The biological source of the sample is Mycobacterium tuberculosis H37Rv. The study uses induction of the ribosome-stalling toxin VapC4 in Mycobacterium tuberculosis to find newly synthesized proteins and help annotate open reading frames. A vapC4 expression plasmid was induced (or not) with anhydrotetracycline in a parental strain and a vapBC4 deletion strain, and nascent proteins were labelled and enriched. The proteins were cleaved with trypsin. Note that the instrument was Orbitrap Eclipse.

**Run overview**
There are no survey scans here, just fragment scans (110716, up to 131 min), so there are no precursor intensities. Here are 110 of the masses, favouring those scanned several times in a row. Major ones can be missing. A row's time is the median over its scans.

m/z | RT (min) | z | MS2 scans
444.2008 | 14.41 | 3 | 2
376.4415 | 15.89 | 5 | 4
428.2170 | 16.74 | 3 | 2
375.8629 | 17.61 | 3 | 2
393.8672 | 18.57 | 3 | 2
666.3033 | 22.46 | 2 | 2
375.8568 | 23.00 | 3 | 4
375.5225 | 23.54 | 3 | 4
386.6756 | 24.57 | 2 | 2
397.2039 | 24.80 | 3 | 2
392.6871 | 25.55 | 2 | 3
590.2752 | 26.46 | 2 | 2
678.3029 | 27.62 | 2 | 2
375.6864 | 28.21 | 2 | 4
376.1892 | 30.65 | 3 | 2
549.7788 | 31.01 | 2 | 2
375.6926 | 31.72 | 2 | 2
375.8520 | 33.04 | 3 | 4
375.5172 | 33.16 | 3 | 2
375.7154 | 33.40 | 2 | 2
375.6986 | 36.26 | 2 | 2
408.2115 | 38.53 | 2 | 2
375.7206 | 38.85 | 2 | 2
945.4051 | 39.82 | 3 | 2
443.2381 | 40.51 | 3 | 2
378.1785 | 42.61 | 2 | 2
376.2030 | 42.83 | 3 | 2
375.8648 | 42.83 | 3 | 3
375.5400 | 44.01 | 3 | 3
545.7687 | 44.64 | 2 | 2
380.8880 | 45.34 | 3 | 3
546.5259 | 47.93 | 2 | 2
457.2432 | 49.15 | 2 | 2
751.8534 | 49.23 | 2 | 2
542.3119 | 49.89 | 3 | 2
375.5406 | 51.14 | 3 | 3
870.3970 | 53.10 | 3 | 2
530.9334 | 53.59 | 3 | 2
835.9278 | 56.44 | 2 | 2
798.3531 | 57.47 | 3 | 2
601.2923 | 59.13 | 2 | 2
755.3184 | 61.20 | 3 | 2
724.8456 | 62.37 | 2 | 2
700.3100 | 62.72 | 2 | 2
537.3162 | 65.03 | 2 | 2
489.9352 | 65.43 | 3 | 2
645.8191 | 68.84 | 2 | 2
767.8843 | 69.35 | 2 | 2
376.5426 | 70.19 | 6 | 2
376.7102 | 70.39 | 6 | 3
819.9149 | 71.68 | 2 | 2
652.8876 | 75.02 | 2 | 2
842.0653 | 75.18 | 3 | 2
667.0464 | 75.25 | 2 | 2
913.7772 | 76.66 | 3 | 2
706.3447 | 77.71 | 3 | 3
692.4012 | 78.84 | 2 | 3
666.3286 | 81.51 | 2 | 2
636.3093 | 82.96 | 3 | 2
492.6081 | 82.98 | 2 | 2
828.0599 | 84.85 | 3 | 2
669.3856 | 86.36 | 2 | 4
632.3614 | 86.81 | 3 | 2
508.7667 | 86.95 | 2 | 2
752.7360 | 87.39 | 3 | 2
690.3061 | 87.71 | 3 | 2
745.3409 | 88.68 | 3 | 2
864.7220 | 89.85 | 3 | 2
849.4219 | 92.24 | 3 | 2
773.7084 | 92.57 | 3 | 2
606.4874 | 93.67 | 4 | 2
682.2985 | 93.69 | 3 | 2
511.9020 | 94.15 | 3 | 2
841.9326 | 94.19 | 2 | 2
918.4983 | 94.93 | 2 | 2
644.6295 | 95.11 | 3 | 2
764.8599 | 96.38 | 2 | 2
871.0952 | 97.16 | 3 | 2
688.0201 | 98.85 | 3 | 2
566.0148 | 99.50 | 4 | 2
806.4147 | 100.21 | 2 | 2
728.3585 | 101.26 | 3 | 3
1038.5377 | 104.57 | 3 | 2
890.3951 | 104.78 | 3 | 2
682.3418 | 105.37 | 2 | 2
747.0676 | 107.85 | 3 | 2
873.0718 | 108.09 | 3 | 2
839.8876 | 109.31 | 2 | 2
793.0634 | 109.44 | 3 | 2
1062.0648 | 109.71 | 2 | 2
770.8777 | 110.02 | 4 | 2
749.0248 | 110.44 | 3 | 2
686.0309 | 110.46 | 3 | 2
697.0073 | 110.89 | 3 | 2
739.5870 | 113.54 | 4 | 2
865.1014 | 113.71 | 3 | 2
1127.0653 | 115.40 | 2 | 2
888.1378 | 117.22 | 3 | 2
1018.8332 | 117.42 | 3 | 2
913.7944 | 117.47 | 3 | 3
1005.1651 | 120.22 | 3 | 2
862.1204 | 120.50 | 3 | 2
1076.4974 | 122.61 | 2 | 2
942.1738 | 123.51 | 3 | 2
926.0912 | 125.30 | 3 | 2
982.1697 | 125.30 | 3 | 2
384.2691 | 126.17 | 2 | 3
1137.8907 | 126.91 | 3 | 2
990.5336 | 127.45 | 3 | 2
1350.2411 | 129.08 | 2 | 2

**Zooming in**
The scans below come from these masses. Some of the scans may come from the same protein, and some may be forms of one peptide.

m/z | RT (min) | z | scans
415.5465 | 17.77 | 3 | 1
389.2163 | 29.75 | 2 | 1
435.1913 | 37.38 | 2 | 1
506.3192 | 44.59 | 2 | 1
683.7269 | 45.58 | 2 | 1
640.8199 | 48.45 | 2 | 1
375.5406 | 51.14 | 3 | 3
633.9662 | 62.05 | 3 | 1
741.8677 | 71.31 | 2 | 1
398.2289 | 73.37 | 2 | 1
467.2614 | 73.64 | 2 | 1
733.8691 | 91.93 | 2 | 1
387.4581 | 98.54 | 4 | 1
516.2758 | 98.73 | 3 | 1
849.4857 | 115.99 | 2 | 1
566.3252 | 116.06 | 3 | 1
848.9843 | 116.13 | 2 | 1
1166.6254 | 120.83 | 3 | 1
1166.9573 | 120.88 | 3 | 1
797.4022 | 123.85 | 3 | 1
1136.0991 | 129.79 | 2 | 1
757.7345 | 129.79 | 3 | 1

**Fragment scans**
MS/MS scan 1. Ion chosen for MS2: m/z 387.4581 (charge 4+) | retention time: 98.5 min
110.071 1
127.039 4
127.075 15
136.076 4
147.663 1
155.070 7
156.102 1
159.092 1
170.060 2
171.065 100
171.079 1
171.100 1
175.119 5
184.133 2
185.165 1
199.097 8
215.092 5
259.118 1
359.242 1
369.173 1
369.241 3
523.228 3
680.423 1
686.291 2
Ranking:
* WTAEEHLHAIALR (90%)
Fragment matches: [(110.071, "imm(H)"), (159.092, "imm(W)"), (175.119, "y1"), (359.242, "y3"), (680.423, "y6")]

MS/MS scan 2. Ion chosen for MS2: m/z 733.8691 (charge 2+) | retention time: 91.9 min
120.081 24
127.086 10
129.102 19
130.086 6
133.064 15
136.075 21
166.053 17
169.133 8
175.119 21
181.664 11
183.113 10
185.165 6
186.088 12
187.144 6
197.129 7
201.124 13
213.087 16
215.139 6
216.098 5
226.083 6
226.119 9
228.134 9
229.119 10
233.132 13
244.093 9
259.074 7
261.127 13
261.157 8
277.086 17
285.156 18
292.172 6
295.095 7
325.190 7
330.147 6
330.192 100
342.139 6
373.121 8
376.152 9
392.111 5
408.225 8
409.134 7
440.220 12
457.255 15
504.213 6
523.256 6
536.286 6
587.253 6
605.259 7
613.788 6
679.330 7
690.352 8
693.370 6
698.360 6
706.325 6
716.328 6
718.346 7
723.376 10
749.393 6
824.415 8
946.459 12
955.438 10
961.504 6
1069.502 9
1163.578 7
Ranking:
* QGVINMTSLDFNK (99%)
Fragment matches: [(120.081, "imm(F)"), (129.102, "y1-H2O"), (130.086, "y1-NH3"), (186.088, "b2"), (261.157, "y2"), (285.156, "b3"), (408.225, "y3"), (523.256, "y4"), (723.376, "y6"), (824.415, "y7"), (1069.502, "y9")]

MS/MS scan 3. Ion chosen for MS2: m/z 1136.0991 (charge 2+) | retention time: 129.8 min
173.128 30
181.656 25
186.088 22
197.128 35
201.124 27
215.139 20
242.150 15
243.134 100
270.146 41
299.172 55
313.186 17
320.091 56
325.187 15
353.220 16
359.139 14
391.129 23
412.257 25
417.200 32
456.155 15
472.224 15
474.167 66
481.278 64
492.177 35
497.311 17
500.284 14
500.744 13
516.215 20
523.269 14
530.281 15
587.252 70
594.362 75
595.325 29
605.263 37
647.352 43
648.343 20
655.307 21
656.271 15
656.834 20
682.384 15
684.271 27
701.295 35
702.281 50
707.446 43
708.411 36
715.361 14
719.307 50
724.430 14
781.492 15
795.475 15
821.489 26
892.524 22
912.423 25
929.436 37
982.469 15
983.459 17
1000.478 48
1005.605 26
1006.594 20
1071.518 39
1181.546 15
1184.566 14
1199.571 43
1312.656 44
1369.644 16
Ranking:
* DGM(+15.99)ATLNPLAAQIIGQLSSLEI (90%)
Fragment matches: [(173.128, "internal LS-CO"), (186.088, "internal GQ"), (197.128, "internal TL-H2O"), (201.124, "internal LS"), (215.139, "internal TL"), (242.150, "internal QI"), (243.134, "y2-H2O"), (299.172, "internal IGQ"), (313.186, "internal AQI"), (320.091, "b3"), (325.187, "internal LNP"), (353.220, "internal PLAA"), (391.129, "b4"), (412.257, "internal QIIG"), (417.200, "internal SSLE"), (474.167, "b5-H2O"), (481.278, "internal PLAAQ"), (492.177, "b5"), (530.281, "y5-H2O"), (587.252, "b6-H2O"), (594.362, "internal PLAAQI"), (605.263, "b6"), (655.307, "b7-CH4SO"), (701.295, "b7-H2O"), (702.281, "b7-NH3"), (719.307, "b7"), (912.423, "b9-NH3"), (929.436, "b9"), (982.469, "b10-H2O"), (983.459, "b10-NH3"), (1000.478, "b10"), (1071.518, "b11"), (1181.546, "b12-H2O"), (1199.571, "b12"), (1312.656, "b13")]

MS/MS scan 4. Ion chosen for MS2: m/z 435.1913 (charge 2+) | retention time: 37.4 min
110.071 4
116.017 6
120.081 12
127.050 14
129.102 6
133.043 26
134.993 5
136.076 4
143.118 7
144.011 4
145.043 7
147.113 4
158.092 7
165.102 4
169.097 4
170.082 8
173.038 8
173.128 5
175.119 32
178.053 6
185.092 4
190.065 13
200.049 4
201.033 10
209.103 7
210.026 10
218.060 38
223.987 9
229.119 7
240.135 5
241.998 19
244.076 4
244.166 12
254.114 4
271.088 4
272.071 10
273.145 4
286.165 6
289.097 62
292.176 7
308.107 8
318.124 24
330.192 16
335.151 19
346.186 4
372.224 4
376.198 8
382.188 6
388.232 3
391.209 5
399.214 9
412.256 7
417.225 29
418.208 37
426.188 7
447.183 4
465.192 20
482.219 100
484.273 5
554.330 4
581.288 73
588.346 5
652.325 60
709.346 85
Ranking:
* C(+57.02)GAVFC(+57.02)R (99%)
Fragment matches: [(120.081, "imm(F)"), (133.043, "a1"), (158.092, "y1-NH3"), (175.119, "y1"), (190.065, "a2"), (200.049, "b2-H2O"), (218.060, "b2"), (271.088, "b3-H2O"), (289.097, "b3"), (308.107, "internal FC(+57.02)"), (318.124, "y2-NH3"), (335.151, "y2"), (426.188, "parent-H2O^2"), (465.192, "y3-NH3"), (482.219, "y3"), (581.288, "y4"), (652.325, "y5"), (709.346, "y6")]

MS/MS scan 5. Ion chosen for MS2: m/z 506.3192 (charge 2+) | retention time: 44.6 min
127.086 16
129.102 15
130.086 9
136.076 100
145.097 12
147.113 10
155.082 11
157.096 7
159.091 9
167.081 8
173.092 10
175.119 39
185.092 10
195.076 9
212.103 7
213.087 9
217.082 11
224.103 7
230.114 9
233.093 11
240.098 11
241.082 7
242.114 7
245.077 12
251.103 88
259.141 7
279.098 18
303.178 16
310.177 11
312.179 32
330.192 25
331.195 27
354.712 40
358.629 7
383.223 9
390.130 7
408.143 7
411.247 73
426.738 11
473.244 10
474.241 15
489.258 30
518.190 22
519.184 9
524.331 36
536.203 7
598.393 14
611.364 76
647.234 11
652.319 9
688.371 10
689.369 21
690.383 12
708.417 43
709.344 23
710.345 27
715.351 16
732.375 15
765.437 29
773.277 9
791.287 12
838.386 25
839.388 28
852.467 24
Ranking: no peptide assigned
Some peaks fit a peptide that may have been co-isolated: ATEGYWAGR, 2+, precursor 505.74. Ions: b2 173.092, y1 175.119, y3 303.178, y4 489.258, y5 652.319, y6 709.344, y7 838.386

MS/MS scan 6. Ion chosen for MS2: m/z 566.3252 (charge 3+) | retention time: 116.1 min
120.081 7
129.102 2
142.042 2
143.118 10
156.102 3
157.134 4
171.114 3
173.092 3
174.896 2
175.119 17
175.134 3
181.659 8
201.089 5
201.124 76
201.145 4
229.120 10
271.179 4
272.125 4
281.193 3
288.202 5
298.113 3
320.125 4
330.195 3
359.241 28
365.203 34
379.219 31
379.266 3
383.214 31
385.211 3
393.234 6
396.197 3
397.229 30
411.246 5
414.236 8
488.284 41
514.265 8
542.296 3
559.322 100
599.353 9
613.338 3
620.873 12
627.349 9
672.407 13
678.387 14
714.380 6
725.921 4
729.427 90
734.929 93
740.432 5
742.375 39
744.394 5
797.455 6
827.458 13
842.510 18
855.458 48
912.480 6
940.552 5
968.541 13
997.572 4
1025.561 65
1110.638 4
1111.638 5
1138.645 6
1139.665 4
Ranking:
* DILDREILGIAEAIR (99%)
Fragment matches: [(143.118, "internal LG-CO"), (171.114, "internal LG"), (173.092, "internal AE-CO"), (175.119, "y1"), (201.089, "internal AE"), (201.124, "a2"), (229.120, "b2"), (271.179, "y2-NH3"), (272.125, "internal AEA"), (288.202, "y2"), (359.241, "y3"), (385.211, "internal IAEA"), (488.284, "y4"), (514.265, "internal LDRE"), (542.296, "y5-NH3"), (559.322, "y5"), (613.338, "b5"), (620.873, "y11^2"), (672.407, "y6"), (678.387, "y12^2"), (714.380, "a6"), (725.921, "y13-H2O^2"), (729.427, "y7"), (734.929, "y13^2"), (742.375, "b6"), (827.458, "a7"), (842.510, "y8"), (855.458, "b7"), (940.552, "a8"), (968.541, "b8"), (997.572, "a9"), (1025.561, "b9"), (1138.645, "b10")]

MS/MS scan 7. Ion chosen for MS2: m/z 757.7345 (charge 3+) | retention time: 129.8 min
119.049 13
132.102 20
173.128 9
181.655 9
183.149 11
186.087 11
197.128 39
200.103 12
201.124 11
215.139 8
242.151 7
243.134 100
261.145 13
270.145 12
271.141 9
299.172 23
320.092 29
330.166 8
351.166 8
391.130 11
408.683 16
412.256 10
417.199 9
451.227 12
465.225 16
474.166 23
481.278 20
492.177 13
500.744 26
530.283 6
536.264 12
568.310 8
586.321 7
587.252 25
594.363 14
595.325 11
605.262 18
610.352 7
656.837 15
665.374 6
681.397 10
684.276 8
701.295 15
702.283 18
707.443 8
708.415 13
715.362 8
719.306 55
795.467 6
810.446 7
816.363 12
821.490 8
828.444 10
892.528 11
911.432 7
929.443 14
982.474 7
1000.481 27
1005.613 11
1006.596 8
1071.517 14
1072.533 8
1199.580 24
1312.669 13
Same neutral mass as scan 3, in a different charge state and at about the same time. Shared peaks include that scan's b5, b6, b7, b9, b10, b11, b12 and b13.
Ranking:
* DGM(+15.99)ATLNPLAAQIIGQLSSLEI (99%)
Fragment matches: [(132.102, "y1"), (173.128, "internal LS-CO"), (186.087, "internal GQ"), (197.128, "internal TL-H2O"), (200.103, "internal AQ"), (201.124, "internal LS"), (215.139, "internal TL"), (242.151, "internal QI"), (243.134, "y2-H2O"), (261.145, "y2"), (271.141, "internal AAQ"), (299.172, "internal IGQ"), (320.092, "b3"), (330.166, "internal SLE"), (391.130, "b4"), (412.256, "internal QIIG"), (417.199, "internal SSLE"), (474.166, "b5-H2O"), (481.278, "internal PLAAQ"), (492.177, "b5"), (530.283, "y5-H2O"), (587.252, "b6-H2O"), (594.363, "internal PLAAQI"), (605.262, "b6"), (701.295, "b7-H2O"), (702.283, "b7-NH3"), (719.306, "b7"), (816.363, "b8"), (828.444, "y8-H2O"), (911.432, "b9-H2O"), (929.443, "b9"), (982.474, "b10-H2O"), (1000.481, "b10"), (1071.517, "b11"), (1199.580, "b12"), (1312.669, "b13")]

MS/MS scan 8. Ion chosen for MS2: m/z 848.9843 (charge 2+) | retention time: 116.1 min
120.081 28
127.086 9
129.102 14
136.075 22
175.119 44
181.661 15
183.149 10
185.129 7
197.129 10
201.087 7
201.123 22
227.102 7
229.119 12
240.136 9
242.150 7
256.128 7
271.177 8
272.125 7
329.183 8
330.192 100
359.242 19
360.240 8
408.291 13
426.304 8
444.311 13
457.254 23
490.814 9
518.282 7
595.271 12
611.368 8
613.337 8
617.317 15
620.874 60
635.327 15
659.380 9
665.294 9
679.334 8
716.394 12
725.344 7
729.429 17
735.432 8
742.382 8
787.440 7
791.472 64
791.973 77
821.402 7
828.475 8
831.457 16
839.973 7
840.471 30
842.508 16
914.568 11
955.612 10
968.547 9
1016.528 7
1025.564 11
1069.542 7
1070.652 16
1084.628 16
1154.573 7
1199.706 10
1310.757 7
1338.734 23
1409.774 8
The same neutral mass as scan 6, in a different charge state and at about the same time. Recurring here: scan 6's b6, b8, b9, y1, y3, y7, y8 and y11^2.
Ranking:
* DILDREILGIAEAIR (99%)
Fragment matches: [(175.119, "y1"), (201.123, "a2"), (229.119, "b2"), (242.150, "internal GIA"), (271.177, "y2-NH3"), (272.125, "internal AEA"), (359.242, "y3"), (613.337, "b5"), (620.874, "y11^2"), (725.344, "b6-NH3"), (729.429, "y7"), (742.382, "b6"), (791.472, "y14^2"), (791.973, "y14^2 iso1"), (839.973, "parent-H2O^2"), (840.471, "parent-NH3^2"), (842.508, "y8"), (955.612, "y9"), (968.547, "b8"), (1025.564, "b9"), (1084.628, "y10"), (1338.734, "b12"), (1409.774, "b13")]

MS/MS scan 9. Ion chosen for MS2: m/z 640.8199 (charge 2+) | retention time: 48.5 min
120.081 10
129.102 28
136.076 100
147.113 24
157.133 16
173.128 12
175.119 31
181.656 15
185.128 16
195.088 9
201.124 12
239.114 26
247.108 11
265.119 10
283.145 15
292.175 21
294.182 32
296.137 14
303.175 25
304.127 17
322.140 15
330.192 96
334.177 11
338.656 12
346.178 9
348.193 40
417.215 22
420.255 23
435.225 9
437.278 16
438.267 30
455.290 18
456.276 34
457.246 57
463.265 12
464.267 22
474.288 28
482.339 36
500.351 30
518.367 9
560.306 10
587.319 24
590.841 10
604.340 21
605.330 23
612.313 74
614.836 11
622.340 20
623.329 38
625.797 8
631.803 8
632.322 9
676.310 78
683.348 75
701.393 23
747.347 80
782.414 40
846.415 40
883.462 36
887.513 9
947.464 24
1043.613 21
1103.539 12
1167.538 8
Ranking:
* LGYTVAPM(+15.99)EQR (99%)
Fragment matches: [(136.076, "imm(Y)"), (175.119, "y1"), (303.175, "y2"), (304.127, "internal GYT-H2O"), (322.140, "internal GYT"), (334.177, "b3"), (338.656, "y5^2"), (417.215, "b4-H2O"), (435.225, "b4"), (587.319, "b6-H2O"), (605.330, "b6"), (612.313, "y5-CH4SO"), (676.310, "y5"), (683.348, "y6-CH4SO"), (747.347, "y6"), (782.414, "y7-CH4SO"), (846.415, "y7"), (883.462, "y8-CH4SO"), (947.464, "y8"), (1167.538, "y10")]

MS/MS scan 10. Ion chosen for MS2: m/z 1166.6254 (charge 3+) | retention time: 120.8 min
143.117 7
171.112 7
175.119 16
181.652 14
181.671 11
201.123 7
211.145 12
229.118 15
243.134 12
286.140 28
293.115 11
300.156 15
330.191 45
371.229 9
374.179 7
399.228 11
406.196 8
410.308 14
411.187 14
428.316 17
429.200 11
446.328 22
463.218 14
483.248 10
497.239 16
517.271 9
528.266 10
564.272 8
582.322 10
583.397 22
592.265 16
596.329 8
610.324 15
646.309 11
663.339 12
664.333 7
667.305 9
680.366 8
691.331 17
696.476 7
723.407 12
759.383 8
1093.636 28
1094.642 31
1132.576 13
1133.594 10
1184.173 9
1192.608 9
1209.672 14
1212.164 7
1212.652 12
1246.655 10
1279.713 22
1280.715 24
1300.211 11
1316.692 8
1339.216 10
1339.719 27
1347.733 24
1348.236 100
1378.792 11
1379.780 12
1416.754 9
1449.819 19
Ranking:
* VEGLEYIPSSGPAILASNHLAVADSFYLPLVVR (90%)
Fragment matches: [(175.119, "y1"), (201.123, "a2"), (229.118, "b2"), (286.140, "b3"), (300.156, "internal EGL"), (371.229, "a4"), (399.228, "b4"), (406.196, "internal LEY"), (429.200, "internal EGLE"), (463.218, "internal GLEY"), (497.239, "internal PSSGPA"), (528.266, "b5"), (583.397, "y5"), (596.329, "y10-NH3^2"), (663.339, "a6"), (691.331, "b6"), (696.476, "y6"), (1093.636, "y9"), (1094.642, "y9 iso1"), (1212.164, "y23^2"), (1246.655, "b25^2"), (1279.713, "y11"), (1280.715, "y11 iso1"), (1339.216, "y26-NH3^2"), (1339.719, "y26-NH3^2 iso1"), (1347.733, "y26^2"), (1378.792, "y12"), (1449.819, "y13")]

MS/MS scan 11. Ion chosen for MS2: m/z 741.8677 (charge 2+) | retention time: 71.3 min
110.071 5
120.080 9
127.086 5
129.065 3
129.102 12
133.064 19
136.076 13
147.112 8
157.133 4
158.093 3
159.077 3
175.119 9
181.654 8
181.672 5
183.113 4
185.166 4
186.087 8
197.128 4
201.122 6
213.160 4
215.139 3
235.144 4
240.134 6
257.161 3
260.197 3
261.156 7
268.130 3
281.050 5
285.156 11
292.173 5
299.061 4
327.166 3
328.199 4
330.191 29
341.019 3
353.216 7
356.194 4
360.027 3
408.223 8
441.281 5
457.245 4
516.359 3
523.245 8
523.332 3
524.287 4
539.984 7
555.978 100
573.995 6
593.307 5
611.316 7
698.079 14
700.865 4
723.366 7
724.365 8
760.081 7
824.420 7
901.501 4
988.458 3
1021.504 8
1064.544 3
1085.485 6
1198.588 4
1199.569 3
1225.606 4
Against scan 2, the neutral mass is about 16.00 Da heavier. Recurring here: scan 2's b2, b3, y2, y3, y4, y6 and y7. Shifted by that mass: scan 2's y9 to 1085.485.
Ranking:
* QGVINM(+15.99)TSLDFNK (99%)
Fragment matches: [(120.080, "imm(F)"), (129.102, "y1-H2O"), (147.112, "y1"), (158.093, "a2"), (186.087, "b2"), (257.161, "a3"), (261.156, "y2"), (268.130, "b3-NH3"), (285.156, "b3"), (408.223, "y3"), (523.245, "y4"), (723.366, "y6"), (824.420, "y7"), (1085.485, "y9"), (1198.588, "y10")]

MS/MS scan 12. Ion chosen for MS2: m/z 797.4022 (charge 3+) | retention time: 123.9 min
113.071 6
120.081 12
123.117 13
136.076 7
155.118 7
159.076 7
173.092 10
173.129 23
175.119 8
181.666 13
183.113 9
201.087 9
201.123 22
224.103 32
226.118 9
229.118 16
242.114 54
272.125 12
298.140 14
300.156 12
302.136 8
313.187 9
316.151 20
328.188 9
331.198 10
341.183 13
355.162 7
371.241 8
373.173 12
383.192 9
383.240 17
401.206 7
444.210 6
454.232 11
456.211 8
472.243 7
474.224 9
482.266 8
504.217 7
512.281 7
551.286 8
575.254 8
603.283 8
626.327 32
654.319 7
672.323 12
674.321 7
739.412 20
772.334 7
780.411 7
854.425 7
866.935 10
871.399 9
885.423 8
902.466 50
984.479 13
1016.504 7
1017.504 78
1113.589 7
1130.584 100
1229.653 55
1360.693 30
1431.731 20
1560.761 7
Ranking:
* ASTVDLATAEAMVLDYINEHVK (99%)
Fragment matches: [(136.076, "imm(Y)"), (159.076, "b2"), (173.092, "internal AT"), (173.129, "internal TV-CO"), (183.113, "internal TV-H2O"), (201.087, "internal AE"), (201.123, "internal TV"), (229.118, "internal DL"), (242.114, "b3-H2O"), (272.125, "internal AEA"), (298.140, "internal TVD-H2O"), (300.156, "internal DLA"), (302.136, "internal TAE"), (316.151, "internal TVD"), (328.188, "internal VDL"), (341.183, "b4-H2O"), (373.173, "internal ATAE"), (383.240, "y3"), (401.206, "internal DLAT"), (456.211, "b5-H2O"), (474.224, "b5"), (512.281, "y4"), (626.327, "y5"), (739.412, "y6"), (866.935, "y15^2"), (902.466, "y7"), (1016.504, "y18^2"), (1017.504, "y8"), (1130.584, "y9"), (1229.653, "y10"), (1360.693, "y11"), (1431.731, "y12"), (1560.761, "y13")]

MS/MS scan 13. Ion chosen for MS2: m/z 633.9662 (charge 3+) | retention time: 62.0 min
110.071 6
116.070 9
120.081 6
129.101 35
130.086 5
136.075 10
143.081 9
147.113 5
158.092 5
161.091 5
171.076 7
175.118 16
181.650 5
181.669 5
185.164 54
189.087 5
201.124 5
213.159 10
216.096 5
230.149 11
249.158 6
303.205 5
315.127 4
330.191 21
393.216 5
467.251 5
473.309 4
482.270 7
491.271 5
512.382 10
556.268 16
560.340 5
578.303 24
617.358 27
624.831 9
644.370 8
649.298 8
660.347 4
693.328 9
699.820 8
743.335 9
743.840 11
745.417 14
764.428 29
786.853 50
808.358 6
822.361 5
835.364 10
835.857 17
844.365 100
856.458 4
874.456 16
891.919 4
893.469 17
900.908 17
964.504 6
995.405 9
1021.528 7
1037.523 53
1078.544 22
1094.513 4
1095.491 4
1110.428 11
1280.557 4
Ranking:
* VIDSSTGEFRDDFQQR (99%)
Fragment matches: [(120.081, "imm(F)"), (158.092, "y1-NH3"), (161.091, "internal ST-CO"), (171.076, "internal ST-H2O"), (175.118, "y1"), (185.164, "a2"), (189.087, "internal ST"), (213.159, "b2"), (556.268, "y8^2"), (578.303, "y4"), (649.298, "y10^2"), (693.328, "y5"), (699.820, "y11^2"), (743.335, "y12^2"), (743.840, "y12^2 iso1"), (786.853, "y13^2"), (808.358, "y6"), (835.364, "y14-H2O^2"), (835.857, "y14-NH3^2"), (844.365, "y14^2"), (900.908, "y15^2"), (1280.557, "y10-NH3")]

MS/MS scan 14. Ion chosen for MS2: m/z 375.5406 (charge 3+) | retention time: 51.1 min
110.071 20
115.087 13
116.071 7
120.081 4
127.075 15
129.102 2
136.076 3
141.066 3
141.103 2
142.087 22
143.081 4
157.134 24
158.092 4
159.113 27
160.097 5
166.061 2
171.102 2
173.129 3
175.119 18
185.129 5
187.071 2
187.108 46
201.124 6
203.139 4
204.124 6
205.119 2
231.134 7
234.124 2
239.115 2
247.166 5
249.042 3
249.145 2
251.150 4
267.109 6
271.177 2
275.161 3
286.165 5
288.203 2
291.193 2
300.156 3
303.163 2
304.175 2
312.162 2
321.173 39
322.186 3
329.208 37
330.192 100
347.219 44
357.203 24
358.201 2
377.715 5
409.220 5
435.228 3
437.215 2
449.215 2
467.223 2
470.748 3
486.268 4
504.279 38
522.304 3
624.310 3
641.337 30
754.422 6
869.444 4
Ranking:
* ALADIHESIR (99%)
Fragment matches: [(110.071, "imm(H)"), (157.134, "a2"), (158.092, "y1-NH3"), (175.119, "y1"), (185.129, "b2"), (271.177, "y2-NH3"), (288.203, "y2"), (300.156, "internal LAD"), (321.173, "y5^2"), (377.715, "y6^2"), (435.228, "y7^2"), (437.215, "internal ADIH"), (467.223, "internal IHES"), (470.748, "y8^2"), (486.268, "y4-H2O"), (504.279, "y4"), (624.310, "y5-NH3"), (641.337, "y5"), (754.422, "y6"), (869.444, "y7")]

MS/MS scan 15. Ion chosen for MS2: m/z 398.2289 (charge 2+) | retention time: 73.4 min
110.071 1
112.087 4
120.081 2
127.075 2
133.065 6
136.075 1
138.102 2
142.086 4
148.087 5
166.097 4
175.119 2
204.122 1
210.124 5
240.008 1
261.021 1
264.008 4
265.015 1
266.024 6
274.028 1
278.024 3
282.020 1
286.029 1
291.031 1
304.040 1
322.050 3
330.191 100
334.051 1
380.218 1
Ranking: not identified

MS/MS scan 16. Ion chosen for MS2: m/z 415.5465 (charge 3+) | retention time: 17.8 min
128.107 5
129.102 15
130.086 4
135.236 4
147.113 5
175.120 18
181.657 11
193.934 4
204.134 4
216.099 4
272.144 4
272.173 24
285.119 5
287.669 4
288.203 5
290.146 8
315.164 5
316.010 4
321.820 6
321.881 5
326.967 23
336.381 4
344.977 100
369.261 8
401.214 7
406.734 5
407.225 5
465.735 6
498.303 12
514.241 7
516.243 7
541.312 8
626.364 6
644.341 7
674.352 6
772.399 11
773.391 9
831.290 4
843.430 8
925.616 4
Ranking:
* VTNSAGAKDEPR (99%)
Fragment matches: [(175.120, "y1"), (216.099, "internal SAG"), (272.173, "y2"), (315.164, "b3"), (401.214, "y3"), (465.735, "y9^2"), (514.241, "y10-NH3^2"), (516.243, "y4"), (644.341, "y5"), (772.399, "y7"), (843.430, "y8")]

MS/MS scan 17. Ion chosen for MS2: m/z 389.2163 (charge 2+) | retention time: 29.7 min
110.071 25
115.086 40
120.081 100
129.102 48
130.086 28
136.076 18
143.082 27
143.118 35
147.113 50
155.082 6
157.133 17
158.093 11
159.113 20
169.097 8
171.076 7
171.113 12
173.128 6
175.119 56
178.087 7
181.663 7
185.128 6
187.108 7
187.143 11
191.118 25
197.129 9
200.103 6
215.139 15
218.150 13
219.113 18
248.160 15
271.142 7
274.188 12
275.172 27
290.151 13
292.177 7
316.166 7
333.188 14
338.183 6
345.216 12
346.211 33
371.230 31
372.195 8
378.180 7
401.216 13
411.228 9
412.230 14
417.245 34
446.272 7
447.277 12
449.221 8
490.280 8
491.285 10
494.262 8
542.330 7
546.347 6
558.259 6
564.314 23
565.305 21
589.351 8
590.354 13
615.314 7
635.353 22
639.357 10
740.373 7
Ranking:
* AAAFAAGAK (99%)
Fragment matches: [(115.086, "a2"), (120.081, "imm(F)"), (129.102, "y1-H2O"), (130.086, "y1-NH3"), (143.082, "b2"), (147.113, "y1"), (200.103, "internal AAG"), (218.150, "y2"), (271.142, "internal AAGA"), (275.172, "y3"), (290.151, "internal AAF"), (346.211, "y4"), (417.245, "y5"), (564.314, "y6"), (635.353, "y7")]

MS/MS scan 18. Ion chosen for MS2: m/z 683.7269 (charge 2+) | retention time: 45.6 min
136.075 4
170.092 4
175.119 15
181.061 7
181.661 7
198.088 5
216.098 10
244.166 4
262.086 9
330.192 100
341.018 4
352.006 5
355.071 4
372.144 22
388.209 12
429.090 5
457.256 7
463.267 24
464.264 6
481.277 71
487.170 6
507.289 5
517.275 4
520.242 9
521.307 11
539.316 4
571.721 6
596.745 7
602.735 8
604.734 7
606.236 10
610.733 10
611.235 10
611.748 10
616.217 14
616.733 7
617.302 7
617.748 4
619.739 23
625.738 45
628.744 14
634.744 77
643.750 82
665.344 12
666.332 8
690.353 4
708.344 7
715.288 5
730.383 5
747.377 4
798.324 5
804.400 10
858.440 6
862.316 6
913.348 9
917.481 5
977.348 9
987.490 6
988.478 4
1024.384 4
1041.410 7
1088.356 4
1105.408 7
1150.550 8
Ranking: unknown

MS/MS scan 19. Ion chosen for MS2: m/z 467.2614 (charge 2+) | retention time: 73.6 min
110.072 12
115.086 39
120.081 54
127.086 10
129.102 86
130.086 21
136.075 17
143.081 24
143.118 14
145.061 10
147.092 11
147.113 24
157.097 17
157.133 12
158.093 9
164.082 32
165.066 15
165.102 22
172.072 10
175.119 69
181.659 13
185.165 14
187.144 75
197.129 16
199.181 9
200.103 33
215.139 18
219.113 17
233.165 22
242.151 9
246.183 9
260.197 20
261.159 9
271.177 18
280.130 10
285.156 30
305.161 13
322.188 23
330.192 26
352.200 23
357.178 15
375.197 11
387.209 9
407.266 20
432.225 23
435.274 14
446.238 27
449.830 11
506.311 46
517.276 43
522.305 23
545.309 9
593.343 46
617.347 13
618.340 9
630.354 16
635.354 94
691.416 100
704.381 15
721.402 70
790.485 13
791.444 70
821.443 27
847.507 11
Ranking:
* AAGVEAIFR (99%)
Fragment matches: [(115.086, "a2"), (120.081, "imm(F)"), (143.081, "b2"), (158.093, "y1-NH3"), (175.119, "y1"), (200.103, "b3"), (305.161, "y2-NH3"), (322.188, "y2"), (357.178, "internal AGVE"), (435.274, "y3"), (506.311, "y4"), (617.347, "y5-H2O"), (635.354, "y5"), (791.444, "y7")]

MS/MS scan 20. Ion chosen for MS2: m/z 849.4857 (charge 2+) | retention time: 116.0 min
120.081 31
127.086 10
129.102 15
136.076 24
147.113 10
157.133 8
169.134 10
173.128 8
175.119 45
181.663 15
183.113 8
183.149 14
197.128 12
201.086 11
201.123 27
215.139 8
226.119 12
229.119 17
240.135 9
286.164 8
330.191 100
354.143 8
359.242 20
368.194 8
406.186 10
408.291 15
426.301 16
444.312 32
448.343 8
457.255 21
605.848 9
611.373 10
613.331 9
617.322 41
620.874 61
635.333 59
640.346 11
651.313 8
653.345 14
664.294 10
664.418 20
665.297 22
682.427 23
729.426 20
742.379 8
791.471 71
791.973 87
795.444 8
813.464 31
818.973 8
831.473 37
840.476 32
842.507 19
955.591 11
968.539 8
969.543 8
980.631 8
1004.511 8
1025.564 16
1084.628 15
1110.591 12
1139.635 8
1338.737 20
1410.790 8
Ranking:
* DILDREILGIAEAIR as its M+1 isotope (99%)
Fragment matches: [(175.119, "y1"), (201.123, "a2"), (229.119, "b2"), (359.242, "y3"), (613.331, "b5"), (620.874, "y11^2"), (729.426, "y7"), (742.379, "b6"), (791.471, "y14^2"), (791.973, "y14^2 iso1"), (840.476, "parent-NH3^2"), (842.507, "y8"), (955.591, "y9"), (968.539, "b8"), (969.543, "b8 iso1"), (1025.564, "b9"), (1084.628, "y10"), (1338.737, "b12")]

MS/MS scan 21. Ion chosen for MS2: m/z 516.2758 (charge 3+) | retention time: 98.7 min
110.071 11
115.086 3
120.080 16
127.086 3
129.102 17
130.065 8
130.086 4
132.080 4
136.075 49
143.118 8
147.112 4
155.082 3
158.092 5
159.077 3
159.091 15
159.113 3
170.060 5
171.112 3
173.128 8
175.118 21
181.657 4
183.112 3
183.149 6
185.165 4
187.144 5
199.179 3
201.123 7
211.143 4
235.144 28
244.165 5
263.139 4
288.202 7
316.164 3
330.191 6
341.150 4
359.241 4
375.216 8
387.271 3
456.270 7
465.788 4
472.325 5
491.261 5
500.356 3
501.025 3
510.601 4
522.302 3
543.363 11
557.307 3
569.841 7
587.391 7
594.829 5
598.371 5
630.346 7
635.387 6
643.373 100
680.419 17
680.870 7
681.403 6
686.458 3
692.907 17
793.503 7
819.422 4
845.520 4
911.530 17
Same neutral mass as scan 1, at another charge and at about the same time. Recurring here: scan 1's y1, y3 and y6.
Ranking:
* WTAEEHLHAIALR (99%)
Fragment matches: [(110.071, "imm(H)"), (158.092, "y1-NH3"), (159.091, "imm(W)"), (175.118, "y1"), (288.202, "y2"), (359.241, "y3"), (465.788, "y8^2"), (472.325, "y4"), (510.601, "parent-NH3^3"), (543.363, "y5"), (594.829, "y10^2"), (630.346, "y11^2"), (680.419, "y6"), (680.870, "y12^2"), (793.503, "y7")]

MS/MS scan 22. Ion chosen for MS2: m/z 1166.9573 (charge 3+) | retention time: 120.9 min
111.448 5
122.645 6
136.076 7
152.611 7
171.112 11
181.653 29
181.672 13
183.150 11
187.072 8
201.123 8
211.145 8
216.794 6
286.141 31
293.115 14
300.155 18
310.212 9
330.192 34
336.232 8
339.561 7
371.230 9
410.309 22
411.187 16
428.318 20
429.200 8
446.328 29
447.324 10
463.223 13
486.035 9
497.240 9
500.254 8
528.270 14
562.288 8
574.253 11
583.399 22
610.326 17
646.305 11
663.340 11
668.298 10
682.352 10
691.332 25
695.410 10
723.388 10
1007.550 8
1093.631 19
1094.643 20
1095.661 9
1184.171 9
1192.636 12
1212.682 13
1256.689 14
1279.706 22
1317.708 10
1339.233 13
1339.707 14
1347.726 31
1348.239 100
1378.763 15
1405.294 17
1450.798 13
Ranking:
* VEGLEYIPSSGPAILASN(+0.98)HLAVADSFYLPLVVR (45%)
Fragment matches: [(136.076, "imm(Y)"), (201.123, "a2"), (286.141, "b3"), (300.155, "internal EGL"), (310.212, "internal PLV"), (429.200, "internal EGLE"), (463.223, "internal GLEY"), (497.240, "internal PSSGPA"), (528.270, "b5"), (583.399, "y5"), (663.340, "a6"), (691.332, "b6"), (1093.631, "y9"), (1094.643, "y9 iso1"), (1184.171, "y22^2"), (1212.682, "y23^2"), (1279.706, "y11"), (1339.233, "y26-H2O^2"), (1339.707, "y26-NH3^2"), (1348.239, "y26^2"), (1378.763, "y12")]

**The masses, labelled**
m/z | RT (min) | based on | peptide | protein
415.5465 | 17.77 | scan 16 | VTNSAGAKDEPR | Rv1363c
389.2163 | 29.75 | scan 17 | AAAFAAGAK | Rv1363c
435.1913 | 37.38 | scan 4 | C(+57.02)GAVFC(+57.02)R | desA2
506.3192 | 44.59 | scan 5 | not assigned | -
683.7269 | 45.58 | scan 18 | not assigned | -
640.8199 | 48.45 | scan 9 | LGYTVAPM(+15.99)EQR | moaB2
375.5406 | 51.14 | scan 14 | ALADIHESIR | orn
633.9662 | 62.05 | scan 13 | VIDSSTGEFRDDFQQR | Rv1363c
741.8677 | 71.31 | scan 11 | QGVINM(+15.99)TSLDFNK | Rv1363c
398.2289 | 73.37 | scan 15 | not assigned | -
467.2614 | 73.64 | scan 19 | AAGVEAIFR | mbtI
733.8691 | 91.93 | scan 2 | QGVINMTSLDFNK | Rv1363c
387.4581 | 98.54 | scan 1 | WTAEEHLHAIALR | desA2
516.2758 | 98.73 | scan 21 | WTAEEHLHAIALR | desA2
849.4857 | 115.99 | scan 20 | DILDREILGIAEAIR as its M+1 isotope | moaB2
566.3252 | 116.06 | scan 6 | DILDREILGIAEAIR | moaB2
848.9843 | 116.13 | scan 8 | DILDREILGIAEAIR | moaB2
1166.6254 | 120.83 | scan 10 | VEGLEYIPSSGPAILASNHLAVADSFYLPLVVR | 1-acylglycerol-3-phosphate O-acyltransferase (O53516)
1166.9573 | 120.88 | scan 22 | VEGLEYIPSSGPAILASN(+0.98)HLAVADSFYLPLVVR (only a guess) | 1-acylglycerol-3-phosphate O-acyltransferase (O53516), if the peptide is right
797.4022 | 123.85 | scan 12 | ASTVDLATAEAMVLDYINEHVK | orn
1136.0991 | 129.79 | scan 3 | DGM(+15.99)ATLNPLAAQIIGQLSSLEI | moaB2
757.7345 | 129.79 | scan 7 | DGM(+15.99)ATLNPLAAQIIGQLSSLEI | moaB2

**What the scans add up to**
- Scans 1, 4 and 21: 2 peptides of Putative acyl-[acyl-carrier-protein] desaturase DesA2 (desA2, P9WNZ5). These scans cover residues 103-115 and 161-167 of its 275 residues.
- Scans 2, 11, 13, 16 and 17: 4 peptides of Uncharacterized protein Rv1363c (Rv1363c, P9WLZ9). These scans cover residues 140-161, 169-184 and 226-237 of its 261 residues.
- Scans 3, 6, 7, 8, 9 and 20: 3 peptides of MoaB/Mog domain-containing protein (moaB2, O53897). These scans cover residues 10-20, 108-122 and 160-181 of its 181 residues.
- Scans 12 and 14: 2 peptides of Oligoribonuclease (orn, P9WIU1). These scans cover residues 74-95 and 159-168 of its 215 residues.